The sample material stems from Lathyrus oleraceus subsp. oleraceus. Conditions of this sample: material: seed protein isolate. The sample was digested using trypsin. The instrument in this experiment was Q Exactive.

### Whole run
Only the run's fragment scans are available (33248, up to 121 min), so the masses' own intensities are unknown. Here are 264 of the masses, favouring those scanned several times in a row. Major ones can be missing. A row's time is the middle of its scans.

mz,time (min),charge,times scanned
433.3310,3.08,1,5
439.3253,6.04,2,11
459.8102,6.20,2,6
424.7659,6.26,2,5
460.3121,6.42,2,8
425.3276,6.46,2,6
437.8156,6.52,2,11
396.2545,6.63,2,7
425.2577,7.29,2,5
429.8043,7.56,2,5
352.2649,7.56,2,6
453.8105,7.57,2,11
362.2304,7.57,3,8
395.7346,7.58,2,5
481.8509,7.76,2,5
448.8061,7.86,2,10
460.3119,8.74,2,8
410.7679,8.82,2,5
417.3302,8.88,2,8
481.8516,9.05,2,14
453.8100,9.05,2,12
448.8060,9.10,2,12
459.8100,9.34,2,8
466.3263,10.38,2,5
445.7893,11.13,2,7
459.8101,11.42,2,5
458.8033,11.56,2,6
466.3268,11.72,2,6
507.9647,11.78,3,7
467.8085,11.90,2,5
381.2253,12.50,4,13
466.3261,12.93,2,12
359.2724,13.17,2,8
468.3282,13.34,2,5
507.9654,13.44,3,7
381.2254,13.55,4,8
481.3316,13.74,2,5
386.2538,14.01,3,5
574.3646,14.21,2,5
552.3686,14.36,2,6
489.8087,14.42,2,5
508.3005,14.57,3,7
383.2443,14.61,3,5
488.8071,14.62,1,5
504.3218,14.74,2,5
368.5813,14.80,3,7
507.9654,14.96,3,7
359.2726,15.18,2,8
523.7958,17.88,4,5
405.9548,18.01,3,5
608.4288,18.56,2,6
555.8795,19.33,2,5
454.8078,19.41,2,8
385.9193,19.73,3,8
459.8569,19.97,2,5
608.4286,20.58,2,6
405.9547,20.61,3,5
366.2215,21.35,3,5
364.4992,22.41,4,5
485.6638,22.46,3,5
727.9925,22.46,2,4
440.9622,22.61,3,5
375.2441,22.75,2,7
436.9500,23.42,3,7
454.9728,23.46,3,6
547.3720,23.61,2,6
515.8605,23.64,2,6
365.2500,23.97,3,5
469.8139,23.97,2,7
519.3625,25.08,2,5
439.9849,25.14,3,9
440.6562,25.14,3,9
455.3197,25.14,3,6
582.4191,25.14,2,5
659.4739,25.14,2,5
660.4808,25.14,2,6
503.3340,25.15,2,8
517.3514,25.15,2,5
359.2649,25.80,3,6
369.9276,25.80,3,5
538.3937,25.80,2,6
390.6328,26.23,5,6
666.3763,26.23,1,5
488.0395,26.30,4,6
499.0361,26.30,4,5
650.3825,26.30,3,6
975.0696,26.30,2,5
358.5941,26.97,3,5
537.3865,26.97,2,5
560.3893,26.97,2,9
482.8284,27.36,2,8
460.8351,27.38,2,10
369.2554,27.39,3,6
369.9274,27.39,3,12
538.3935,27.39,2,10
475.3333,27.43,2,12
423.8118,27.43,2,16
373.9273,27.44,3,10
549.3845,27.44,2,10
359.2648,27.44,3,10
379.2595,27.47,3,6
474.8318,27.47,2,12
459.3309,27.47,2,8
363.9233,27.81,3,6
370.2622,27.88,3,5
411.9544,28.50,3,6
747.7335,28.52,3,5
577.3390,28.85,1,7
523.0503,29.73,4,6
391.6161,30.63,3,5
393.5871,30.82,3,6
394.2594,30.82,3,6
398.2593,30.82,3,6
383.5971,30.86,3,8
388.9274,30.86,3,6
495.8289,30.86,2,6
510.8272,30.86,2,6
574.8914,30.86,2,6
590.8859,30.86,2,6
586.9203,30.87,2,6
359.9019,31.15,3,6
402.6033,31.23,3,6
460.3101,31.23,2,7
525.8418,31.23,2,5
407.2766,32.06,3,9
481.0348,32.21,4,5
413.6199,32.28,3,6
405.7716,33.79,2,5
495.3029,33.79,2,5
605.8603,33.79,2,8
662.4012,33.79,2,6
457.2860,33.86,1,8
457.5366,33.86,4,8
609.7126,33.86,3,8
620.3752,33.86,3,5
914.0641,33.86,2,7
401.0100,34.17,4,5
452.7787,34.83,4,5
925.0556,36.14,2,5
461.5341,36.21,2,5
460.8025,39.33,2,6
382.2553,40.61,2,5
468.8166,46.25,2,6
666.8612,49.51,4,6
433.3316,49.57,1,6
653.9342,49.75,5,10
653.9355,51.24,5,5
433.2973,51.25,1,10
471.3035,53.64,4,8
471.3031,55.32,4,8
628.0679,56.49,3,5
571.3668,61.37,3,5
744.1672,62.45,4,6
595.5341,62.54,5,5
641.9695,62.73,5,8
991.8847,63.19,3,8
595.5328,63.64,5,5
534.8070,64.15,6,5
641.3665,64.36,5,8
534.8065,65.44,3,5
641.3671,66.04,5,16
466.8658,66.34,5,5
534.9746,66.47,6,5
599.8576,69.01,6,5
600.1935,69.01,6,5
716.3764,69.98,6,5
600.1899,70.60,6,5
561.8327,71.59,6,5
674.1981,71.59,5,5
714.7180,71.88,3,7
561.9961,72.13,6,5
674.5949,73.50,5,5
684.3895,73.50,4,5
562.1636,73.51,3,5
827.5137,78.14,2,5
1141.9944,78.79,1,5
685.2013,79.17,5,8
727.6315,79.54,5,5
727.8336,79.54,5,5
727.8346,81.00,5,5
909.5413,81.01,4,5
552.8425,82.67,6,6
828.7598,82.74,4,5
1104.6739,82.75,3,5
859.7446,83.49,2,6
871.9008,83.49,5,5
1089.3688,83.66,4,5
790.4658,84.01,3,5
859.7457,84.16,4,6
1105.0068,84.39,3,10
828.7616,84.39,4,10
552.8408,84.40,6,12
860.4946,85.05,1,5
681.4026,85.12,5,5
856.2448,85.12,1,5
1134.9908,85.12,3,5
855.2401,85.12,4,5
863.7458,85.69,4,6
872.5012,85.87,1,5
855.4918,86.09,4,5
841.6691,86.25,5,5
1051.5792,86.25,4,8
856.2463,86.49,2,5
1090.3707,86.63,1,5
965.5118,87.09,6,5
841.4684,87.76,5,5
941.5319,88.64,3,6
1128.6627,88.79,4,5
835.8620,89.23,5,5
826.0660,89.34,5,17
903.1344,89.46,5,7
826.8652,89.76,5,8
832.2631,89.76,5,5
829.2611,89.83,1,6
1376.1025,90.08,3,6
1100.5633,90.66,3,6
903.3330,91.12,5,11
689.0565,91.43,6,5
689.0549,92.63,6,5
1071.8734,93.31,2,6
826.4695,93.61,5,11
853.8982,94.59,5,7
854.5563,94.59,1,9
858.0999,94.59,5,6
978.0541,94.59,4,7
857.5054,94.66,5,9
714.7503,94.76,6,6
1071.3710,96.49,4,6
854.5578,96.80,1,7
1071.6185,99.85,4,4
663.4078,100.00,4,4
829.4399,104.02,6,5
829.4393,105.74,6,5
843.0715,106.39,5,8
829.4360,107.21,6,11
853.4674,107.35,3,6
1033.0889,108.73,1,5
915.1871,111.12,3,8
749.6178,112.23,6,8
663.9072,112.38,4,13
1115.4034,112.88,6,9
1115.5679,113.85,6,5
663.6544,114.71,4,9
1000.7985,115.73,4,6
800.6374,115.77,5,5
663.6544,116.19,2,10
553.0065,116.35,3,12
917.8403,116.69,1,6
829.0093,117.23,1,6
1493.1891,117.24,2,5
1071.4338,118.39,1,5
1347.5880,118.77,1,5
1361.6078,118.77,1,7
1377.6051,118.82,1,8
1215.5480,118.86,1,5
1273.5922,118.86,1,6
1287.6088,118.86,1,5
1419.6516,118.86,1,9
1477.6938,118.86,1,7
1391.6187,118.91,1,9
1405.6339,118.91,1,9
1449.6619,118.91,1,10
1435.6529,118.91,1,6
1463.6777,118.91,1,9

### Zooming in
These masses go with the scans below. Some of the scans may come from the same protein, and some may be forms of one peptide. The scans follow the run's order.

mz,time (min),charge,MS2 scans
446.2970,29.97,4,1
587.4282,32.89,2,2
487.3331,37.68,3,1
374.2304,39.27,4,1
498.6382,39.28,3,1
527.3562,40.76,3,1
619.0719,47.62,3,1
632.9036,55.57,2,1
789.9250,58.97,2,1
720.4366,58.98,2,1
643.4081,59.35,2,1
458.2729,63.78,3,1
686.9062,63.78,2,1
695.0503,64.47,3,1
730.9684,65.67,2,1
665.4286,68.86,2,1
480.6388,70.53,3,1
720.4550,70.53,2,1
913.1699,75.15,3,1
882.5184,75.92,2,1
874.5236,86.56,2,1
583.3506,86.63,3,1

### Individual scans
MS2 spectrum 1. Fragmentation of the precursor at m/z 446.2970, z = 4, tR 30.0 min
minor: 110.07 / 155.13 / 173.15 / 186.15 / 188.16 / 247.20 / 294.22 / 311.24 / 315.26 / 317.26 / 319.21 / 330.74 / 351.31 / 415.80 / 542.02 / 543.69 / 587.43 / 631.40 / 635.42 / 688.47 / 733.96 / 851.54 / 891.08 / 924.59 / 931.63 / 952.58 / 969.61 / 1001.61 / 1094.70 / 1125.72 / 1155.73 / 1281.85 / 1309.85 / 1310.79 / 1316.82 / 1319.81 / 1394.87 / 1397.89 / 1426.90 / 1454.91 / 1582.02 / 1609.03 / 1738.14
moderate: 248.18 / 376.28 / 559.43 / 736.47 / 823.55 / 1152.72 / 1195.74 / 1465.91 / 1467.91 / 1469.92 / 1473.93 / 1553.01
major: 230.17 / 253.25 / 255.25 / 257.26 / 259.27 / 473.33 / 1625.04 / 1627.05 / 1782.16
ID: [TMT6plex]-K[TMT6plex]TYTK[TMT6plex]PK[TMT6plex]
Match confidence: probable
Lower-ranked matches: none found
Annotated peaks: y1 at 376.28 | y2 at 473.33 | y3(2+) at 415.80 | y4 at 931.63 | y5 at 1094.70 | y6 at 1195.74 | b1 at 587.43 | b1(2+) at 294.22 | b2 at 688.47 | b3 at 851.54 | b4 at 952.58 | b5 at 1309.85 | a1 at 559.43 | a3 at 823.55 | a4 at 924.59 | a5 at 1281.85 | parent at 1782.16 | whole tag at 230.17

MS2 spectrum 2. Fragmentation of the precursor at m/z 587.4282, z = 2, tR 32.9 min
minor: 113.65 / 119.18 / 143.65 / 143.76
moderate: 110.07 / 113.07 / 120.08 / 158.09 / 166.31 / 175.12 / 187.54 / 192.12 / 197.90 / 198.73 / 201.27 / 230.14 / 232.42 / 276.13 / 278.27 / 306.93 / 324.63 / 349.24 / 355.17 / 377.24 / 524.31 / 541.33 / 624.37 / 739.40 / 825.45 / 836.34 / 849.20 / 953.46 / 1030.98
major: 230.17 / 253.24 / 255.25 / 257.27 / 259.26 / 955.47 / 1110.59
ID: no confident match

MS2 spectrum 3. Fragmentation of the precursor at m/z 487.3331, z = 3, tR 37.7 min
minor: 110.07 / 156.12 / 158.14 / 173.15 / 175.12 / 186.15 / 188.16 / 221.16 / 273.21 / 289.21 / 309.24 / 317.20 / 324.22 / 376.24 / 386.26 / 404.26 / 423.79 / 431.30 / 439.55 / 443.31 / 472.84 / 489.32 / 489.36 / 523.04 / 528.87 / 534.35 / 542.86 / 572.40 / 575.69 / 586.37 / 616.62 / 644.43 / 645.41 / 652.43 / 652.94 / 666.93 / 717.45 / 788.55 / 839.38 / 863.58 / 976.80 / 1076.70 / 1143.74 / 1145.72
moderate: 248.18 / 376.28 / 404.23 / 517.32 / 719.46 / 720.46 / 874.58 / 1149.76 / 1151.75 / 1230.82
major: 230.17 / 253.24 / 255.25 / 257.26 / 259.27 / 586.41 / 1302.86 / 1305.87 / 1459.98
ID: [TMT6plex]-SSIK[TMT6plex]PLK[TMT6plex]
Match confidence: probable
Lower-ranked matches: none found
Annotated peaks: y1 at 376.28 | y2 at 489.36 | y3 at 586.41 | y6(2+) at 572.40 | b1 at 317.20 | b2 at 404.23 | b3 at 517.32 | b4 at 874.58 | b6(2+) at 542.86 | b6-NH3(2+) at 534.35 | a1 at 289.21 | a2 at 376.24 | a3 at 489.32 | parent at 1459.98 | whole tag at 230.17

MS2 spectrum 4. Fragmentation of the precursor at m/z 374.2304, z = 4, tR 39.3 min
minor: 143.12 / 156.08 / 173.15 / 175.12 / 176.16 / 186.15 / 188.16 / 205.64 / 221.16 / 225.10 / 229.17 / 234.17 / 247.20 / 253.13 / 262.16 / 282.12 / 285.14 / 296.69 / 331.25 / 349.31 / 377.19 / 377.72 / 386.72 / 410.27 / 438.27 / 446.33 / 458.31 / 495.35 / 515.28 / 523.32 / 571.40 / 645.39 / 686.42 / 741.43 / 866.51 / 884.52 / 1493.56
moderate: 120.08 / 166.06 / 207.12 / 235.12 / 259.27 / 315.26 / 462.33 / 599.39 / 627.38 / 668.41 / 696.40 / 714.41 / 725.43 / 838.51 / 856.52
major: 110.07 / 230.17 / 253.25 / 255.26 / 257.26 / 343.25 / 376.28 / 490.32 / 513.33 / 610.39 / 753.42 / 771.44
ID: [TMT6plex]-LFHSGLPHK[TMT6plex]
Match confidence: confident
Lower-ranked matches: none found
Annotated peaks: y1 at 376.28 | y2 at 513.33 | y3 at 610.39 | b1 at 343.25 | b2 at 490.32 | b3 at 627.38 | b4 at 714.41 | b5 at 771.44 | b6 at 884.52 | b4-H2O at 696.40 | b5-H2O at 753.42 | b6-H2O at 866.51 | a1 at 315.26 | a2 at 462.33 | a3 at 599.39 | a4 at 686.42 | a6 at 856.52 | internal PH-CO at 207.12 | internal HS at 225.10 | internal PH at 235.12 | internal HSG at 282.12 | internal FH at 285.14 | H immonium at 110.07 | F immonium at 120.08 | whole tag at 230.17

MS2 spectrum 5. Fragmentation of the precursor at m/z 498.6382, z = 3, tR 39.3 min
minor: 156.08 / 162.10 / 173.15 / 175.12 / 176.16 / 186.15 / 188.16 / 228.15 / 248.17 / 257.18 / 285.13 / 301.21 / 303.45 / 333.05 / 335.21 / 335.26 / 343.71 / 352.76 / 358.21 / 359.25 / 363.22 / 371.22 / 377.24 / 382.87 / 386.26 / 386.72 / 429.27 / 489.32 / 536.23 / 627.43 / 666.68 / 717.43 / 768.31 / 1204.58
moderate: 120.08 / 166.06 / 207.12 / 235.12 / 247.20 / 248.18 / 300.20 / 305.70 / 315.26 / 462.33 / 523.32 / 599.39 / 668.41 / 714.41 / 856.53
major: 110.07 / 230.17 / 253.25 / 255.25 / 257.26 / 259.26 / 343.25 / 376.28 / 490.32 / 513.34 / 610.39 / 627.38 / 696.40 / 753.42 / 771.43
The same neutral mass as scan 4, in a different charge state and at about the same time. Shared peaks include that scan's b1, b2, b3, b4, b5, y1, y2 and y3.
ID: [TMT6plex]-LFHSGLPHK[TMT6plex]
Match confidence: confident
Lower-ranked matches: none found
Annotated peaks: y1 at 376.28 | y2 at 513.34 | y3 at 610.39 | y3(2+) at 305.70 | b1 at 343.25 | b2 at 490.32 | b3 at 627.38 | b4 at 714.41 | b5 at 771.43 | y1-NH3 at 359.25 | b4-H2O at 696.40 | b5-H2O at 753.42 | a1 at 315.26 | a2 at 462.33 | a3 at 599.39 | internal PH-CO at 207.12 | internal PH at 235.12 | internal FH at 285.13 | H immonium at 110.07 | F immonium at 120.08 | whole tag at 230.17

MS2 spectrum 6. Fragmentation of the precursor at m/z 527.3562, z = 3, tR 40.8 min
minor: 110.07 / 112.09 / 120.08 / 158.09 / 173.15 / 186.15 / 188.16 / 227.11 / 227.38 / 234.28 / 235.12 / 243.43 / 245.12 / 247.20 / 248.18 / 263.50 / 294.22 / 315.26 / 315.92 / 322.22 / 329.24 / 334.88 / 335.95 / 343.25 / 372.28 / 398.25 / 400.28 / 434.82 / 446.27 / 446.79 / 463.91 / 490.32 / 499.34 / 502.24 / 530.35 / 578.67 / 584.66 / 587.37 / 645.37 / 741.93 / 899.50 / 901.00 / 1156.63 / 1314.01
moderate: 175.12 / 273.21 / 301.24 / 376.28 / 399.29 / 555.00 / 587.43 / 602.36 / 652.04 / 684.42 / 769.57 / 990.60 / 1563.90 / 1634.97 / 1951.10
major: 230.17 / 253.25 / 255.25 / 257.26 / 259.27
ID: [TMT6plex]-K[TMT6plex]PLVPGGPK[TMT6plex]
Match confidence: likely
Lower-ranked matches: none found
Annotated peaks: y1 at 376.28 | y3 at 530.35 | y4 at 587.37 | y5 at 684.42 | b1 at 587.43 | b1(2+) at 294.22 | b3(2+) at 399.29 | a3 at 769.57 | whole tag at 230.17

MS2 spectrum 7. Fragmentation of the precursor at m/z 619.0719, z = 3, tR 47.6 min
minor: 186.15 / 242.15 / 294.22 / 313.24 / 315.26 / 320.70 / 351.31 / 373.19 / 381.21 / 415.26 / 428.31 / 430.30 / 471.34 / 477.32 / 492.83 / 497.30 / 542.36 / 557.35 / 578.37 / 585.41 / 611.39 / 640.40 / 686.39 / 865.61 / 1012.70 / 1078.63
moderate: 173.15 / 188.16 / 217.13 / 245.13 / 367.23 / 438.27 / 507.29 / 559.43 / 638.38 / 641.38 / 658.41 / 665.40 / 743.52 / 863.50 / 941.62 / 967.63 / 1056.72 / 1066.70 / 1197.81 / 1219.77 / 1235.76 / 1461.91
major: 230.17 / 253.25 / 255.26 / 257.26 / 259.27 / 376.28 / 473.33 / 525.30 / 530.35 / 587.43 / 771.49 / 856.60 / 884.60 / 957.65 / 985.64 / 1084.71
ID: [TMT6plex]-K[TMT6plex]PSITVIQGPK[TMT6plex]
Match confidence: confident
Lower-ranked matches: none found
Annotated peaks: y1 at 376.28 | y2 at 473.33 | y3 at 530.35 | y4 at 658.41 | y5 at 771.49 | b1 at 587.43 | b1(2+) at 294.22 | b4 at 884.60 | b5 at 985.64 | b6 at 1084.71 | y4-H2O at 640.40 | y4-NH3 at 641.38 | b5-H2O at 967.63 | b6-H2O at 1066.70 | b10-H2O at 1461.91 | a1 at 559.43 | a3 at 743.52 | a4 at 856.60 | a5 at 957.65 | a6 at 1056.72 | whole tag at 230.17

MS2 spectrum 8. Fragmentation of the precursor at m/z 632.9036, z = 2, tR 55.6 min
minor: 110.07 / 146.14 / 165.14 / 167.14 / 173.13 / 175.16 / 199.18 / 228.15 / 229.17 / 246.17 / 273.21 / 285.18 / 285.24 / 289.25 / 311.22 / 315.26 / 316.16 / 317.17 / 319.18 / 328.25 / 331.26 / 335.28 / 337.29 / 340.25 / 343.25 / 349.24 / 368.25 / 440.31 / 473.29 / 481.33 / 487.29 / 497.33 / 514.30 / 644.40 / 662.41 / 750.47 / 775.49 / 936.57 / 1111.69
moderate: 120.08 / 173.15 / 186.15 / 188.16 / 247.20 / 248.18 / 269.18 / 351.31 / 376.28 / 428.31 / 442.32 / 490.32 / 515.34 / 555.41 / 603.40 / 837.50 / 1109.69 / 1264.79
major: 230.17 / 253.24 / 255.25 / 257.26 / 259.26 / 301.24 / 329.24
ID: [TMT6plex]-VVSFINK[TMT6plex]
Match confidence: confident
Lower-ranked matches: none found
Annotated peaks: y1 at 376.28 | y2 at 490.32 | y3 at 603.40 | y4 at 750.47 | y5 at 837.50 | y6 at 936.57 | b1 at 329.24 | b2 at 428.31 | b3 at 515.34 | b4 at 662.41 | b5 at 775.49 | y2-NH3 at 473.29 | b3-H2O at 497.33 | b4-H2O at 644.40 | a1 at 301.24 | F immonium at 120.08 | whole tag at 230.17

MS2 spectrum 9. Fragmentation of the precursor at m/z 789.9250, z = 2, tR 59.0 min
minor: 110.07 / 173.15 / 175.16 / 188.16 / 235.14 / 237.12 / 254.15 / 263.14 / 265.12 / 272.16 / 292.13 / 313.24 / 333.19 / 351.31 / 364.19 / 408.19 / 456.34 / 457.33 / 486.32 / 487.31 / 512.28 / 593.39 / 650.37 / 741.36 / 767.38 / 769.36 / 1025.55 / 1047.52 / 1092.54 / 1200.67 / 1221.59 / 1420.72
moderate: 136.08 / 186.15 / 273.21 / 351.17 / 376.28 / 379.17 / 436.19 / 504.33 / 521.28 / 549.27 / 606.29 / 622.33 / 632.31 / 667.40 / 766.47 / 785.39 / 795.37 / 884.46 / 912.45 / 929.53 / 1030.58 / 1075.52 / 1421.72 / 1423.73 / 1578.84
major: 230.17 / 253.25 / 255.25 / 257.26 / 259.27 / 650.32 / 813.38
ID: [+229.1629]-C[+45.9877]GLTYVYQK[+229.1629]
Match confidence: probable
Lower-ranked matches: none found
Annotated peaks: y1 at 376.28 | y2 at 504.33 | y3 at 667.40 | y4 at 766.47 | y5 at 929.53 | y6 at 1030.58 | b1 at 379.17 | b2 at 436.19 | b3 at 549.27 | b4 at 650.32 | b5 at 813.38 | b6 at 912.45 | b7 at 1075.52 | y2-H2O at 486.32 | y2-NH3 at 487.31 | y3-NH3 at 650.37 | b4-H2O at 632.31 | b5-H2O at 795.37 | a1 at 351.17 | a2 at 408.19 | a3 at 521.28 | a4 at 622.33 | a5 at 785.39 | a6 at 884.46 | a7 at 1047.52 | parent at 1578.84 | internal GLT-H2O at 254.15 | internal GLT at 272.16 | internal TYV at 364.19 | Y immonium at 136.08 | whole tag at 230.17

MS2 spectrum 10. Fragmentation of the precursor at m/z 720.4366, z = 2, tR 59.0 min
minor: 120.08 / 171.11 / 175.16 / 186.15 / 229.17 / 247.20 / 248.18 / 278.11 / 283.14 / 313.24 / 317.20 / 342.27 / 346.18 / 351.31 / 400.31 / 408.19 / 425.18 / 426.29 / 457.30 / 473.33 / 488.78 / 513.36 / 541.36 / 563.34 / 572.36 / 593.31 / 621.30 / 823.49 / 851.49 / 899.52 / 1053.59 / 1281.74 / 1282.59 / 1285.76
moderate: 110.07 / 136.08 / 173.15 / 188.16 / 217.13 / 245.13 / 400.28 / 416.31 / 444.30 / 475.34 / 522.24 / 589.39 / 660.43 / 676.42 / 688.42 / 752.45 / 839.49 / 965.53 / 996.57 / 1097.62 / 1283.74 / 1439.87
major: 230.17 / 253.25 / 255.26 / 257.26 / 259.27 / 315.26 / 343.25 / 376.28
ID: [TMT6plex]-LTPFYNVK[TMT6plex]
Match confidence: confident
Lower-ranked matches: none found
Annotated peaks: y1 at 376.28 | y2 at 475.34 | y3 at 589.39 | y4 at 752.45 | y5 at 899.52 | y6 at 996.57 | y7 at 1097.62 | b1 at 343.25 | b2 at 444.30 | b3 at 541.36 | b4 at 688.42 | b5 at 851.49 | b6 at 965.53 | y3-NH3 at 572.36 | b2-H2O at 426.29 | a1 at 315.26 | a2 at 416.31 | a3 at 513.36 | a4 at 660.43 | a5 at 823.49 | parent at 1439.87 | internal TPF at 346.18 | internal PFY at 408.19 | internal FYN at 425.18 | internal PFYN at 522.24 | internal PFYNV at 621.30 | F immonium at 120.08 | Y immonium at 136.08 | whole tag at 230.17

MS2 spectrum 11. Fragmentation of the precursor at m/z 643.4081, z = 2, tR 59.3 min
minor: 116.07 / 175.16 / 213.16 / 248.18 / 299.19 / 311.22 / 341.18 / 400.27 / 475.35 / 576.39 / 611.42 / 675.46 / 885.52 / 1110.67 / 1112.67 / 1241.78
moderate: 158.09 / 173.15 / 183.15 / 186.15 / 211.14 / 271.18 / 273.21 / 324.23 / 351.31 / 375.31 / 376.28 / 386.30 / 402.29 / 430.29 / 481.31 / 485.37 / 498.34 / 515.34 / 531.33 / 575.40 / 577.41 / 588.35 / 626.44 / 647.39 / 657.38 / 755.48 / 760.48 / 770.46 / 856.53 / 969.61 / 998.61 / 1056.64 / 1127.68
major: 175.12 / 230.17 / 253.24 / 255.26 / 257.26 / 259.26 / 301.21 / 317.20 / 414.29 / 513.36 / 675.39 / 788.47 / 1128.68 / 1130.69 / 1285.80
ID: [TMT6plex]-SITGSLPLIR
Match confidence: confident
Lower-ranked matches: none found
Annotated peaks: y1 at 175.12 | y4 at 498.34 | y5 at 611.42 | y7 at 755.48 | y8 at 856.53 | y9 at 969.61 | b1 at 317.20 | b2 at 430.29 | b3 at 531.33 | b4 at 588.35 | b5 at 675.39 | b6 at 788.47 | b7 at 885.52 | b8 at 998.61 | y1-NH3 at 158.09 | y2-NH3 at 271.18 | y4-NH3 at 481.31 | b5-H2O at 657.38 | b6-H2O at 770.46 | a2 at 402.29 | a5 at 647.39 | a6 at 760.48 | parent at 1285.80 | internal LPL at 324.23 | whole tag at 230.17

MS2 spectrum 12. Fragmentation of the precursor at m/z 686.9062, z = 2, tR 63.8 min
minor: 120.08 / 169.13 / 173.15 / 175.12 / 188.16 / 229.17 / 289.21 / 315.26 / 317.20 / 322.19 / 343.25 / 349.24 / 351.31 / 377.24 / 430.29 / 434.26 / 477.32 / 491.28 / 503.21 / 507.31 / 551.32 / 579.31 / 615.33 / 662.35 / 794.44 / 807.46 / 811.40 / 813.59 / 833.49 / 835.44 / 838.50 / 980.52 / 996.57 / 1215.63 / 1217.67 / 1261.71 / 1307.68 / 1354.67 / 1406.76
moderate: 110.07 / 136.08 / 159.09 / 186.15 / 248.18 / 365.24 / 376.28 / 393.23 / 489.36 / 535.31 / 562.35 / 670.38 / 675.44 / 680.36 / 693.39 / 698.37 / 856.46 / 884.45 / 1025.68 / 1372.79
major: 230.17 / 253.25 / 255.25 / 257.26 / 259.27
ID: [TMT6plex]-FGTYWIK[TMT6plex]
Match confidence: confident
Lower-ranked matches: none found
Annotated peaks: y1 at 376.28 | y2 at 489.36 | y3 at 675.44 | y4 at 838.50 | y6 at 996.57 | b1 at 377.24 | b2 at 434.26 | b3 at 535.31 | b4 at 698.37 | b5 at 884.45 | b4-H2O at 680.36 | a1 at 349.24 | a3 at 507.31 | a4 at 670.38 | a5 at 856.46 | F immonium at 120.08 | Y immonium at 136.08 | W immonium at 159.09 | whole tag at 230.17

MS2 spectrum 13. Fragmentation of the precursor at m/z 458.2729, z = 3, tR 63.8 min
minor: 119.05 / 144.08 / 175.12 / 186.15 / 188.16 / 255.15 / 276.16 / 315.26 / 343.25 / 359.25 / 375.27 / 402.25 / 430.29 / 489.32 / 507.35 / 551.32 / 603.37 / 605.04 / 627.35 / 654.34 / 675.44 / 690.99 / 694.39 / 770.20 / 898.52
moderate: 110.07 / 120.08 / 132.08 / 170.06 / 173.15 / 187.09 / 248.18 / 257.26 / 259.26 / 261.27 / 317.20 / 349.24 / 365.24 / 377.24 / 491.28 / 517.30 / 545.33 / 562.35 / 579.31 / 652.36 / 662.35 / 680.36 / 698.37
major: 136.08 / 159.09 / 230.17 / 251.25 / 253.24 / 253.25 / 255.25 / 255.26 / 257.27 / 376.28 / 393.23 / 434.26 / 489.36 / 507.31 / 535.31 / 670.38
The same neutral mass as scan 12, in a different charge state and at about the same time. Recurring here: that scan's b1, b2, b3, b4, y1, y2 and y3.
ID: [TMT6plex]-FGTYWIK[TMT6plex]
Match confidence: confident
Lower-ranked matches: none found
Annotated peaks: y1 at 376.28 | y2 at 489.36 | y3 at 675.44 | b1 at 377.24 | b2 at 434.26 | b3 at 535.31 | b4 at 698.37 | y1-NH3 at 359.25 | b3-H2O at 517.30 | b4-H2O at 680.36 | a1 at 349.24 | a3 at 507.31 | a4 at 670.38 | F immonium at 120.08 | Y immonium at 136.08 | W immonium at 159.09 | whole tag at 230.17

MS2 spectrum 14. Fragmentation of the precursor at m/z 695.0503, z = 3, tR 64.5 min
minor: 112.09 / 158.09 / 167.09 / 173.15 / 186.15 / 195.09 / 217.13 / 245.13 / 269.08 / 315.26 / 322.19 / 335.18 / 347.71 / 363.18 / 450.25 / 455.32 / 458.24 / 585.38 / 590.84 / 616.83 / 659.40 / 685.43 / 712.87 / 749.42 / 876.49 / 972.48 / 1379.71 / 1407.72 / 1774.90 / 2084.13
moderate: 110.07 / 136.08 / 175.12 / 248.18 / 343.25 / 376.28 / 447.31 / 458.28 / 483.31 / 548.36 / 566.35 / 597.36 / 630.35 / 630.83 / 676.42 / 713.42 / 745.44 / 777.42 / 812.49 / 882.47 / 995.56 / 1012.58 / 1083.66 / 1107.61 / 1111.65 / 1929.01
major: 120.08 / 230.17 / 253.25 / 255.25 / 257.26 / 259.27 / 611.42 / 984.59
ID: [+229.1629]-IDRPMGIVC[+45.9877]FQTAK[+229.1629]
Match confidence: probable
Lower-ranked matches: none found
Annotated peaks: y1 at 376.28 | y2 at 447.31 | y3 at 548.36 | y4 at 676.42 | y6 at 972.48 | b1 at 343.25 | b2 at 458.28 | b6(2+) at 450.25 | b7 at 1012.58 | b8 at 1111.65 | b9(2+) at 630.83 | b10 at 1407.72 | y4-NH3 at 659.40 | b3-NH3 at 597.36 | b4-NH3(2+) at 347.71 | b6-NH3 at 882.47 | b7-NH3 at 995.56 | a1 at 315.26 | a7 at 984.59 | a8 at 1083.66 | a10 at 1379.71 | R-NH3 immonium at 112.09 | F immonium at 120.08 | whole tag at 230.17

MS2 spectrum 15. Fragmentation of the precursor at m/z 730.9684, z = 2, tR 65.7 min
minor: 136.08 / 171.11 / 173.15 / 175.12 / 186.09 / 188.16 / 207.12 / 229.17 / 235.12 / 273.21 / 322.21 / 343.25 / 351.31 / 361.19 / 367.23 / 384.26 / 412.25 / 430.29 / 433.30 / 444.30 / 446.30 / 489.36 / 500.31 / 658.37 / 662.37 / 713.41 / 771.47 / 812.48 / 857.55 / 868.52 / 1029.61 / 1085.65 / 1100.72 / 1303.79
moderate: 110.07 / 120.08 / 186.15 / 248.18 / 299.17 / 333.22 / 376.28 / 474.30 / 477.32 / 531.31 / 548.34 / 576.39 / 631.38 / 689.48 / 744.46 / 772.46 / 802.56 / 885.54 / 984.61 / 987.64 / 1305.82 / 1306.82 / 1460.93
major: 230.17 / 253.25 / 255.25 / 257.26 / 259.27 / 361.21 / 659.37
ID: [TMT6plex]-MLGQILVTK[TMT6plex]
Match confidence: confident
Lower-ranked matches: none found
Annotated peaks: y1 at 376.28 | y2 at 477.32 | y3 at 576.39 | y4 at 689.48 | y5 at 802.56 | y7 at 987.64 | y8 at 1100.72 | b1 at 361.21 | b2 at 474.30 | b3 at 531.31 | b4 at 659.37 | b5 at 772.46 | b6 at 885.54 | b7 at 984.61 | b8 at 1085.65 | b6-NH3 at 868.52 | a1 at 333.22 | a2 at 446.30 | a4 at 631.38 | a5 at 744.46 | a6 at 857.55 | parent at 1460.93 | internal LGQ at 299.17 | internal LGQI at 412.25 | whole tag at 230.17

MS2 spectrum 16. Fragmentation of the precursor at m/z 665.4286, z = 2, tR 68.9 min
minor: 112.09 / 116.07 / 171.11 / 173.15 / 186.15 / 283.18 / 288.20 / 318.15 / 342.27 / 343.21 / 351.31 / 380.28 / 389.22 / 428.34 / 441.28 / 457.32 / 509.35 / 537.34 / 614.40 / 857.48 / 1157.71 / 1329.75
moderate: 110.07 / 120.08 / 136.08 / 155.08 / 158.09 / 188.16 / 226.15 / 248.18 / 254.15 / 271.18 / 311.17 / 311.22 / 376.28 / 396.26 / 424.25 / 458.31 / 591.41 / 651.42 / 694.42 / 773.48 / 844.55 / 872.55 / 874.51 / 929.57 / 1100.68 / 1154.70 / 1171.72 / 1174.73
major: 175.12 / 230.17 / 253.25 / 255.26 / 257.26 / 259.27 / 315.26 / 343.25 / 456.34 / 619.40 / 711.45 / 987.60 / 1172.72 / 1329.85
ID: [TMT6plex]-ILYPGVGILR
Match confidence: confident
Lower-ranked matches: none found
Annotated peaks: y1 at 175.12 | y2 at 288.20 | y4 at 458.31 | y6 at 614.40 | y7 at 711.45 | y8 at 874.51 | y9 at 987.60 | b1 at 343.25 | b2 at 456.34 | b3 at 619.40 | b5 at 773.48 | b6 at 872.55 | b7 at 929.57 | y1-NH3 at 158.09 | y2-NH3 at 271.18 | y4-NH3 at 441.28 | y7-NH3 at 694.42 | y8-NH3 at 857.48 | a1 at 315.26 | a2 at 428.34 | a3 at 591.41 | a6 at 844.55 | parent at 1329.85 | internal PGV at 254.15 | internal PGVG at 311.17 | internal YPG at 318.15 | internal PGVGI at 424.25 | internal PGVGIL at 537.34 | R-NH3 immonium at 112.09 | Y immonium at 136.08 | whole tag at 230.17

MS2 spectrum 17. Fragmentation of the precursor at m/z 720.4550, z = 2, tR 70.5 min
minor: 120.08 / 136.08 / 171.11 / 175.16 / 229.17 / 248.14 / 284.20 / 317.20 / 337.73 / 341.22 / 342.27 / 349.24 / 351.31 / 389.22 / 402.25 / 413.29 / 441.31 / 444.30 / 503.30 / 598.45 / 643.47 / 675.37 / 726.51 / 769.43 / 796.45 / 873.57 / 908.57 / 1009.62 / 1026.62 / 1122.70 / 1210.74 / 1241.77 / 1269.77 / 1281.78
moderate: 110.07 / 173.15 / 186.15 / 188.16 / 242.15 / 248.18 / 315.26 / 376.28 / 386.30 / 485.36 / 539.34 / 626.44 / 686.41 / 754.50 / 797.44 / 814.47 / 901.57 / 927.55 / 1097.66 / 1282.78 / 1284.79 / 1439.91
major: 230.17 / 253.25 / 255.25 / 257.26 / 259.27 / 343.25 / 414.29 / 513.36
ID: [TMT6plex]-LAVLQFYK[TMT6plex]
Match confidence: confident
Lower-ranked matches: none found
Annotated peaks: y1 at 376.28 | y2 at 539.34 | y3 at 686.41 | y4 at 814.47 | y5 at 927.55 | y6 at 1026.62 | y7 at 1097.66 | b1 at 343.25 | b2 at 414.29 | b3 at 513.36 | b4 at 626.44 | b5 at 754.50 | b6 at 901.57 | y4-H2O at 796.45 | y4-NH3 at 797.44 | a1 at 315.26 | a2 at 386.30 | a3 at 485.36 | a4 at 598.45 | a5 at 726.51 | a6 at 873.57 | parent at 1439.91 | internal AVL at 284.20 | internal VLQ at 341.22 | internal LQF at 389.22 | F immonium at 120.08 | Y immonium at 136.08 | whole tag at 230.17

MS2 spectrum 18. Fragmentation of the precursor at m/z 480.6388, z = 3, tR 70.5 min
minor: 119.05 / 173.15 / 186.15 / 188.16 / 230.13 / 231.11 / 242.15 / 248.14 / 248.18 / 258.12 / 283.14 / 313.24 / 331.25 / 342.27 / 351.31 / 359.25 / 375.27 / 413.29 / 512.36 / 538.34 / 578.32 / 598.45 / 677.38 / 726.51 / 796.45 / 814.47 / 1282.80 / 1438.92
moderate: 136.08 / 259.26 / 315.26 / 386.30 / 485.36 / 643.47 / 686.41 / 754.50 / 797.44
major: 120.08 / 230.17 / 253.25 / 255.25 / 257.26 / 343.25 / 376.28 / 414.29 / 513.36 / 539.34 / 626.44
The same neutral mass as scan 17, at another charge and at about the same time. Shared peaks include scan 17's b2, b3, b4, b5, y1, y2, y3 and y4.
ID: [TMT6plex]-LAVLQFYK[TMT6plex]
Match confidence: confident
Lower-ranked matches: none found
Annotated peaks: y1 at 376.28 | y2 at 539.34 | y3 at 686.41 | y4 at 814.47 | b1 at 343.25 | b2 at 414.29 | b3 at 513.36 | b4 at 626.44 | b5 at 754.50 | y1-NH3 at 359.25 | y4-H2O at 796.45 | y4-NH3 at 797.44 | a1 at 315.26 | a2 at 386.30 | a3 at 485.36 | a4 at 598.45 | a5 at 726.51 | internal LQ at 242.15 | F immonium at 120.08 | Y immonium at 136.08 | whole tag at 230.17

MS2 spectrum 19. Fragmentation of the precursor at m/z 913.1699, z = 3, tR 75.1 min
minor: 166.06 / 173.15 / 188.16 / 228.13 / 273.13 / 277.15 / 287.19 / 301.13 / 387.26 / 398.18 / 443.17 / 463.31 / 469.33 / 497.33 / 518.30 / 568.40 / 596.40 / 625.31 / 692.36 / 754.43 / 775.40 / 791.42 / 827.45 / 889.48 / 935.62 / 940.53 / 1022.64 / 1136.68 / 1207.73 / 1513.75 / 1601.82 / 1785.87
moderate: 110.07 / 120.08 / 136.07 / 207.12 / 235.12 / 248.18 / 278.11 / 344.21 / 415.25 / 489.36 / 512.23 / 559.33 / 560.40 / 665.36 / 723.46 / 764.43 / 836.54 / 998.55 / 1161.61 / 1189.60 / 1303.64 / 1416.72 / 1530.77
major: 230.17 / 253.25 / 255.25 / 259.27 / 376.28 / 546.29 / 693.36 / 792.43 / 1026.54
ID: [TMT6plex]-NAMFVPHYNLNANSVIYALK[TMT6plex]
Match confidence: likely
Lower-ranked matches: none found
Annotated peaks: y1 at 376.28 | y2 at 489.36 | y3 at 560.40 | y4 at 723.46 | y5 at 836.54 | y6 at 935.62 | y7 at 1022.64 | y8 at 1136.68 | y9 at 1207.73 | b1 at 344.21 | b2 at 415.25 | b3 at 546.29 | b4 at 693.36 | b5 at 792.43 | b6 at 889.48 | b7 at 1026.54 | b8 at 1189.60 | b9 at 1303.64 | b10 at 1416.72 | b11 at 1530.77 | b12 at 1601.82 | b5-NH3 at 775.40 | b11-NH3 at 1513.75 | b14-NH3 at 1785.87 | a2 at 387.26 | a3 at 518.30 | a4 at 665.36 | a5 at 764.43 | a7 at 998.55 | a8 at 1161.61 | internal PH-CO at 207.12 | internal NL at 228.13 | internal PH at 235.12 | internal HY-CO at 273.13 | internal IY at 277.15 | internal YN at 278.11 | internal HY at 301.13 | internal PHY at 398.18 | internal PHYN at 512.23 | internal PHYNL at 625.31 | H immonium at 110.07 | F immonium at 120.08 | Y immonium at 136.07 | whole tag at 230.17

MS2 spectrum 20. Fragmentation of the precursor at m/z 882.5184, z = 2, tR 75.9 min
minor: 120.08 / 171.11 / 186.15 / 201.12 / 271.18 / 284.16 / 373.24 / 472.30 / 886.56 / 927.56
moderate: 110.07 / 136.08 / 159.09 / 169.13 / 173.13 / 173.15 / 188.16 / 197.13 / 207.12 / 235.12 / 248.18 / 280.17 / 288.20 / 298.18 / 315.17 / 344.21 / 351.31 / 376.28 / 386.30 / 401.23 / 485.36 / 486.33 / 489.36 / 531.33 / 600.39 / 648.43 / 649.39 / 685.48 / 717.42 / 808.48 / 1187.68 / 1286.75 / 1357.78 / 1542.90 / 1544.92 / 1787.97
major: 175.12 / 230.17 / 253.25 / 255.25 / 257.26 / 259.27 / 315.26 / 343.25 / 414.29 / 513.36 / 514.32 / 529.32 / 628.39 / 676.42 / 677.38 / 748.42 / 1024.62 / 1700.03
ID: [TMT6plex]-LAVYPLSLM[Oxidation]GVSIR
Match confidence: confident
Lower-ranked matches: none found
Annotated peaks: y1 at 175.12 | y2 at 288.20 | y5 at 531.33 | b1 at 343.25 | b2 at 414.29 | b3 at 513.36 | b4 at 676.42 | b6 at 886.56 | y2-NH3 at 271.18 | y9-CH4SO at 927.56 | y10-CH4SO at 1024.62 | y11-CH4SO at 1187.68 | y12-CH4SO at 1286.75 | y13-CH4SO at 1357.78 | a1 at 315.26 | a2 at 386.30 | a3 at 485.36 | a4 at 648.43 | internal PLS-H2O at 280.17 | internal PLS at 298.18 | Y immonium at 136.08 | whole tag at 230.17

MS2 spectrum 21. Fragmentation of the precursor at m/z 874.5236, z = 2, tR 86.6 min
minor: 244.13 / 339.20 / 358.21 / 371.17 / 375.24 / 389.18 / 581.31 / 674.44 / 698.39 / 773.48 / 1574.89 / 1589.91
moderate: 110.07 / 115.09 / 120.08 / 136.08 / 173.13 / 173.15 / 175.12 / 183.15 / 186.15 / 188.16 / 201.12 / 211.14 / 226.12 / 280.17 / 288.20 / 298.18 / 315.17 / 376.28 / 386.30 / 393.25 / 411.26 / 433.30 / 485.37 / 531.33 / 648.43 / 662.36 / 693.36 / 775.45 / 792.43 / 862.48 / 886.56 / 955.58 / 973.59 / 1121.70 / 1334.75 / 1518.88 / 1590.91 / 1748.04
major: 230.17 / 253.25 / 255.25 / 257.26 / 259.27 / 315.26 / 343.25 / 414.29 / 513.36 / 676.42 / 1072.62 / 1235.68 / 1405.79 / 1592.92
Relative to scan 20, the neutral mass is about 15.99 Da lighter. Recurring here: that scan's b1, b2, b3, b4, b6, y1, y2 and y5.
ID: [TMT6plex]-LAVYPLSLMGVSIR
Match confidence: confident
Lower-ranked matches: none found
Annotated peaks: y1 at 175.12 | y2 at 288.20 | y3 at 375.24 | y5 at 531.33 | y6 at 662.36 | y7 at 775.45 | y8 at 862.48 | y10 at 1072.62 | y11 at 1235.68 | y12 at 1334.75 | y13 at 1405.79 | b1 at 343.25 | b2 at 414.29 | b3 at 513.36 | b4 at 676.42 | b5 at 773.48 | b6 at 886.56 | b7 at 973.59 | y3-NH3 at 358.21 | b7-H2O at 955.58 | a1 at 315.26 | a2 at 386.30 | a3 at 485.37 | a4 at 648.43 | parent at 1748.04 | internal LS-CO at 173.13 | internal PL-CO at 183.15 | internal LS at 201.12 | internal PL at 211.14 | internal GVS-H2O at 226.12 | internal GVS at 244.13 | internal PLS-H2O at 280.17 | internal PLS at 298.18 | internal SLMG at 389.18 | internal PLSL at 411.26 | Y immonium at 136.08 | whole tag at 230.17

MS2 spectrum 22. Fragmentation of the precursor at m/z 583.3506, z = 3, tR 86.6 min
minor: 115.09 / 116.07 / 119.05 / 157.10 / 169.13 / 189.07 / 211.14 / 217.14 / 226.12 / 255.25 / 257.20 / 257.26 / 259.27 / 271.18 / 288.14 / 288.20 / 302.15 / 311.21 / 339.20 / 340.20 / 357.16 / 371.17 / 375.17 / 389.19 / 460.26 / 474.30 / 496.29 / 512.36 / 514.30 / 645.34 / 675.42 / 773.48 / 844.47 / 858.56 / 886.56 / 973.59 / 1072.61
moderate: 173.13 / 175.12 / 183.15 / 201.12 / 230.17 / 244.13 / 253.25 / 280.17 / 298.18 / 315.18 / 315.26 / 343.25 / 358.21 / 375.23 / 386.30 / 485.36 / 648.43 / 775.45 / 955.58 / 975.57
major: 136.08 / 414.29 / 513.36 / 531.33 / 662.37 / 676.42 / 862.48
The same neutral mass as scan 21, at another charge and at about the same time. Recurring here: scan 21's y1, y2, y3, y5, y6, y7, y8 and y10.
ID: [TMT6plex]-LAVYPLSLMGVSIR
Match confidence: confident
Lower-ranked matches: none found
Annotated peaks: y1 at 175.12 | y2 at 288.20 | y3 at 375.23 | y4 at 474.30 | y5 at 531.33 | y6 at 662.37 | y7 at 775.45 | y8 at 862.48 | y9 at 975.57 | y10 at 1072.61 | b1 at 343.25 | b2 at 414.29 | b3 at 513.36 | b4 at 676.42 | b5 at 773.48 | b6 at 886.56 | b7 at 973.59 | y2-NH3 at 271.18 | y3-NH3 at 358.21 | y6-NH3 at 645.34 | y8-H2O at 844.47 | b7-H2O at 955.58 | a1 at 315.26 | a2 at 386.30 | a3 at 485.36 | a4 at 648.43 | a6 at 858.56 | internal GV at 157.10 | internal LS-CO at 173.13 | internal PL-CO at 183.15 | internal MG at 189.07 | internal LS at 201.12 | internal PL at 211.14 | internal GVS-H2O at 226.12 | internal GVS at 244.13 | internal PLS-H2O at 280.17 | internal MGV at 288.14 | internal PLS at 298.18 | internal LMG at 302.15 | internal MGVS at 375.17 | internal SLMG at 389.19 | Y immonium at 136.08 | whole tag at 230.17

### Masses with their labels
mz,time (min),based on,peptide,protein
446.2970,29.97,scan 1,[TMT6plex]-K[TMT6plex]TYTK[TMT6plex]PK[TMT6plex],Ubiquitin-like domain-containing protein (A0A9D4WY76)
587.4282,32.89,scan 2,unknown,-
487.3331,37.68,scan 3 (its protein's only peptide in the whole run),[TMT6plex]-SSIK[TMT6plex]PLK[TMT6plex],Uncharacterized protein (A0A9D5A1J7) (rests on one peptide)
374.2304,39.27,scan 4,[TMT6plex]-LFHSGLPHK[TMT6plex],Acetylornithine deacetylase (A0A9D4YHB1)
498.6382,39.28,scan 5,[TMT6plex]-LFHSGLPHK[TMT6plex],Acetylornithine deacetylase (A0A9D4YHB1)
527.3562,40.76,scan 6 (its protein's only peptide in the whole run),[TMT6plex]-K[TMT6plex]PLVPGGPK[TMT6plex] (uncertain),"Probable glutamyl endopeptidase, chloroplastic (A0A9D5AUK0), if the peptide is right (rests on one peptide)"
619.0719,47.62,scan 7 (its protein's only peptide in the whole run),[TMT6plex]-K[TMT6plex]PSITVIQGPK[TMT6plex],Clathrin light chain (A0A9D5H0Z2) (rests on one peptide)
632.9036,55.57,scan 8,[TMT6plex]-VVSFINK[TMT6plex],Alpha/beta hydrolase fold-3 domain-containing protein (A0A9D4VQ65)
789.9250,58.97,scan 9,[+229.1629]-C[+45.9877]GLTYVYQK[+229.1629],Ubiquitin-like domain-containing protein (A0A9D4WY76)
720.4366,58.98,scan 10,[TMT6plex]-LTPFYNVK[TMT6plex],Acetylornithine deacetylase (A0A9D4YHB1)
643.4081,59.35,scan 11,[TMT6plex]-SITGSLPLIR,Acetylornithine deacetylase (A0A9D4YHB1)
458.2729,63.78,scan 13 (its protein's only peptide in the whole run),[TMT6plex]-FGTYWIK[TMT6plex],Monodehydroascorbate reductase (Q40977) (rests on one peptide)
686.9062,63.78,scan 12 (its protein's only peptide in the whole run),[TMT6plex]-FGTYWIK[TMT6plex],Monodehydroascorbate reductase (Q40977) (rests on one peptide)
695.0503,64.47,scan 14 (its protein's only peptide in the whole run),[+229.1629]-IDRPMGIVC[+45.9877]FQTAK[+229.1629],"26S proteasome non-ATPase regulatory subunit 12 A, variant 2 (A0A9D4ZVW5) (rests on one peptide)"
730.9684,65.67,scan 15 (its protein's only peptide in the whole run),[TMT6plex]-MLGQILVTK[TMT6plex],"Succinate--CoA ligase [ADP-forming] subunit beta, mitochondrial (A0A9D4W4K5) (rests on one peptide)"
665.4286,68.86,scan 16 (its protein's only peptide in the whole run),[TMT6plex]-ILYPGVGILR,Transferring glycosyl group transferase (A0A9D4WL02) (rests on one peptide)
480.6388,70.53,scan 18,[TMT6plex]-LAVLQFYK[TMT6plex],Ubiquitin-like domain-containing protein (A0A9D4WY76)
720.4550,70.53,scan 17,[TMT6plex]-LAVLQFYK[TMT6plex],Ubiquitin-like domain-containing protein (A0A9D4WY76)
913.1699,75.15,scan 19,[TMT6plex]-NAMFVPHYNLNANSVIYALK[TMT6plex] (uncertain),-
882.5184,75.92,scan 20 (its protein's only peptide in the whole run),[TMT6plex]-LAVYPLSLM[Oxidation]GVSIR,Isocitrate lyase (A0A9D4Y472) (rests on one peptide)
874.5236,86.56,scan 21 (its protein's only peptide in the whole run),[TMT6plex]-LAVYPLSLMGVSIR,Isocitrate lyase (A0A9D4Y472) (rests on one peptide)
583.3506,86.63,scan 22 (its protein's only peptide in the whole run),[TMT6plex]-LAVYPLSLMGVSIR,Isocitrate lyase (A0A9D4Y472) (rests on one peptide)

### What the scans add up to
- Scans 1, 9, 17 and 18: 3 peptides of Ubiquitin-like domain-containing protein (KIW84_055250, A0A9D4WY76). These scans cover residues 131-137, 148-155 and 192-200 of its 351 residues.
- Scans 4, 5, 10 and 11: 3 peptides of Acetylornithine deacetylase (KIW84_025080, A0A9D4YHB1). These scans cover residues 221-229, 296-303 and 381-390 of its 438 residues.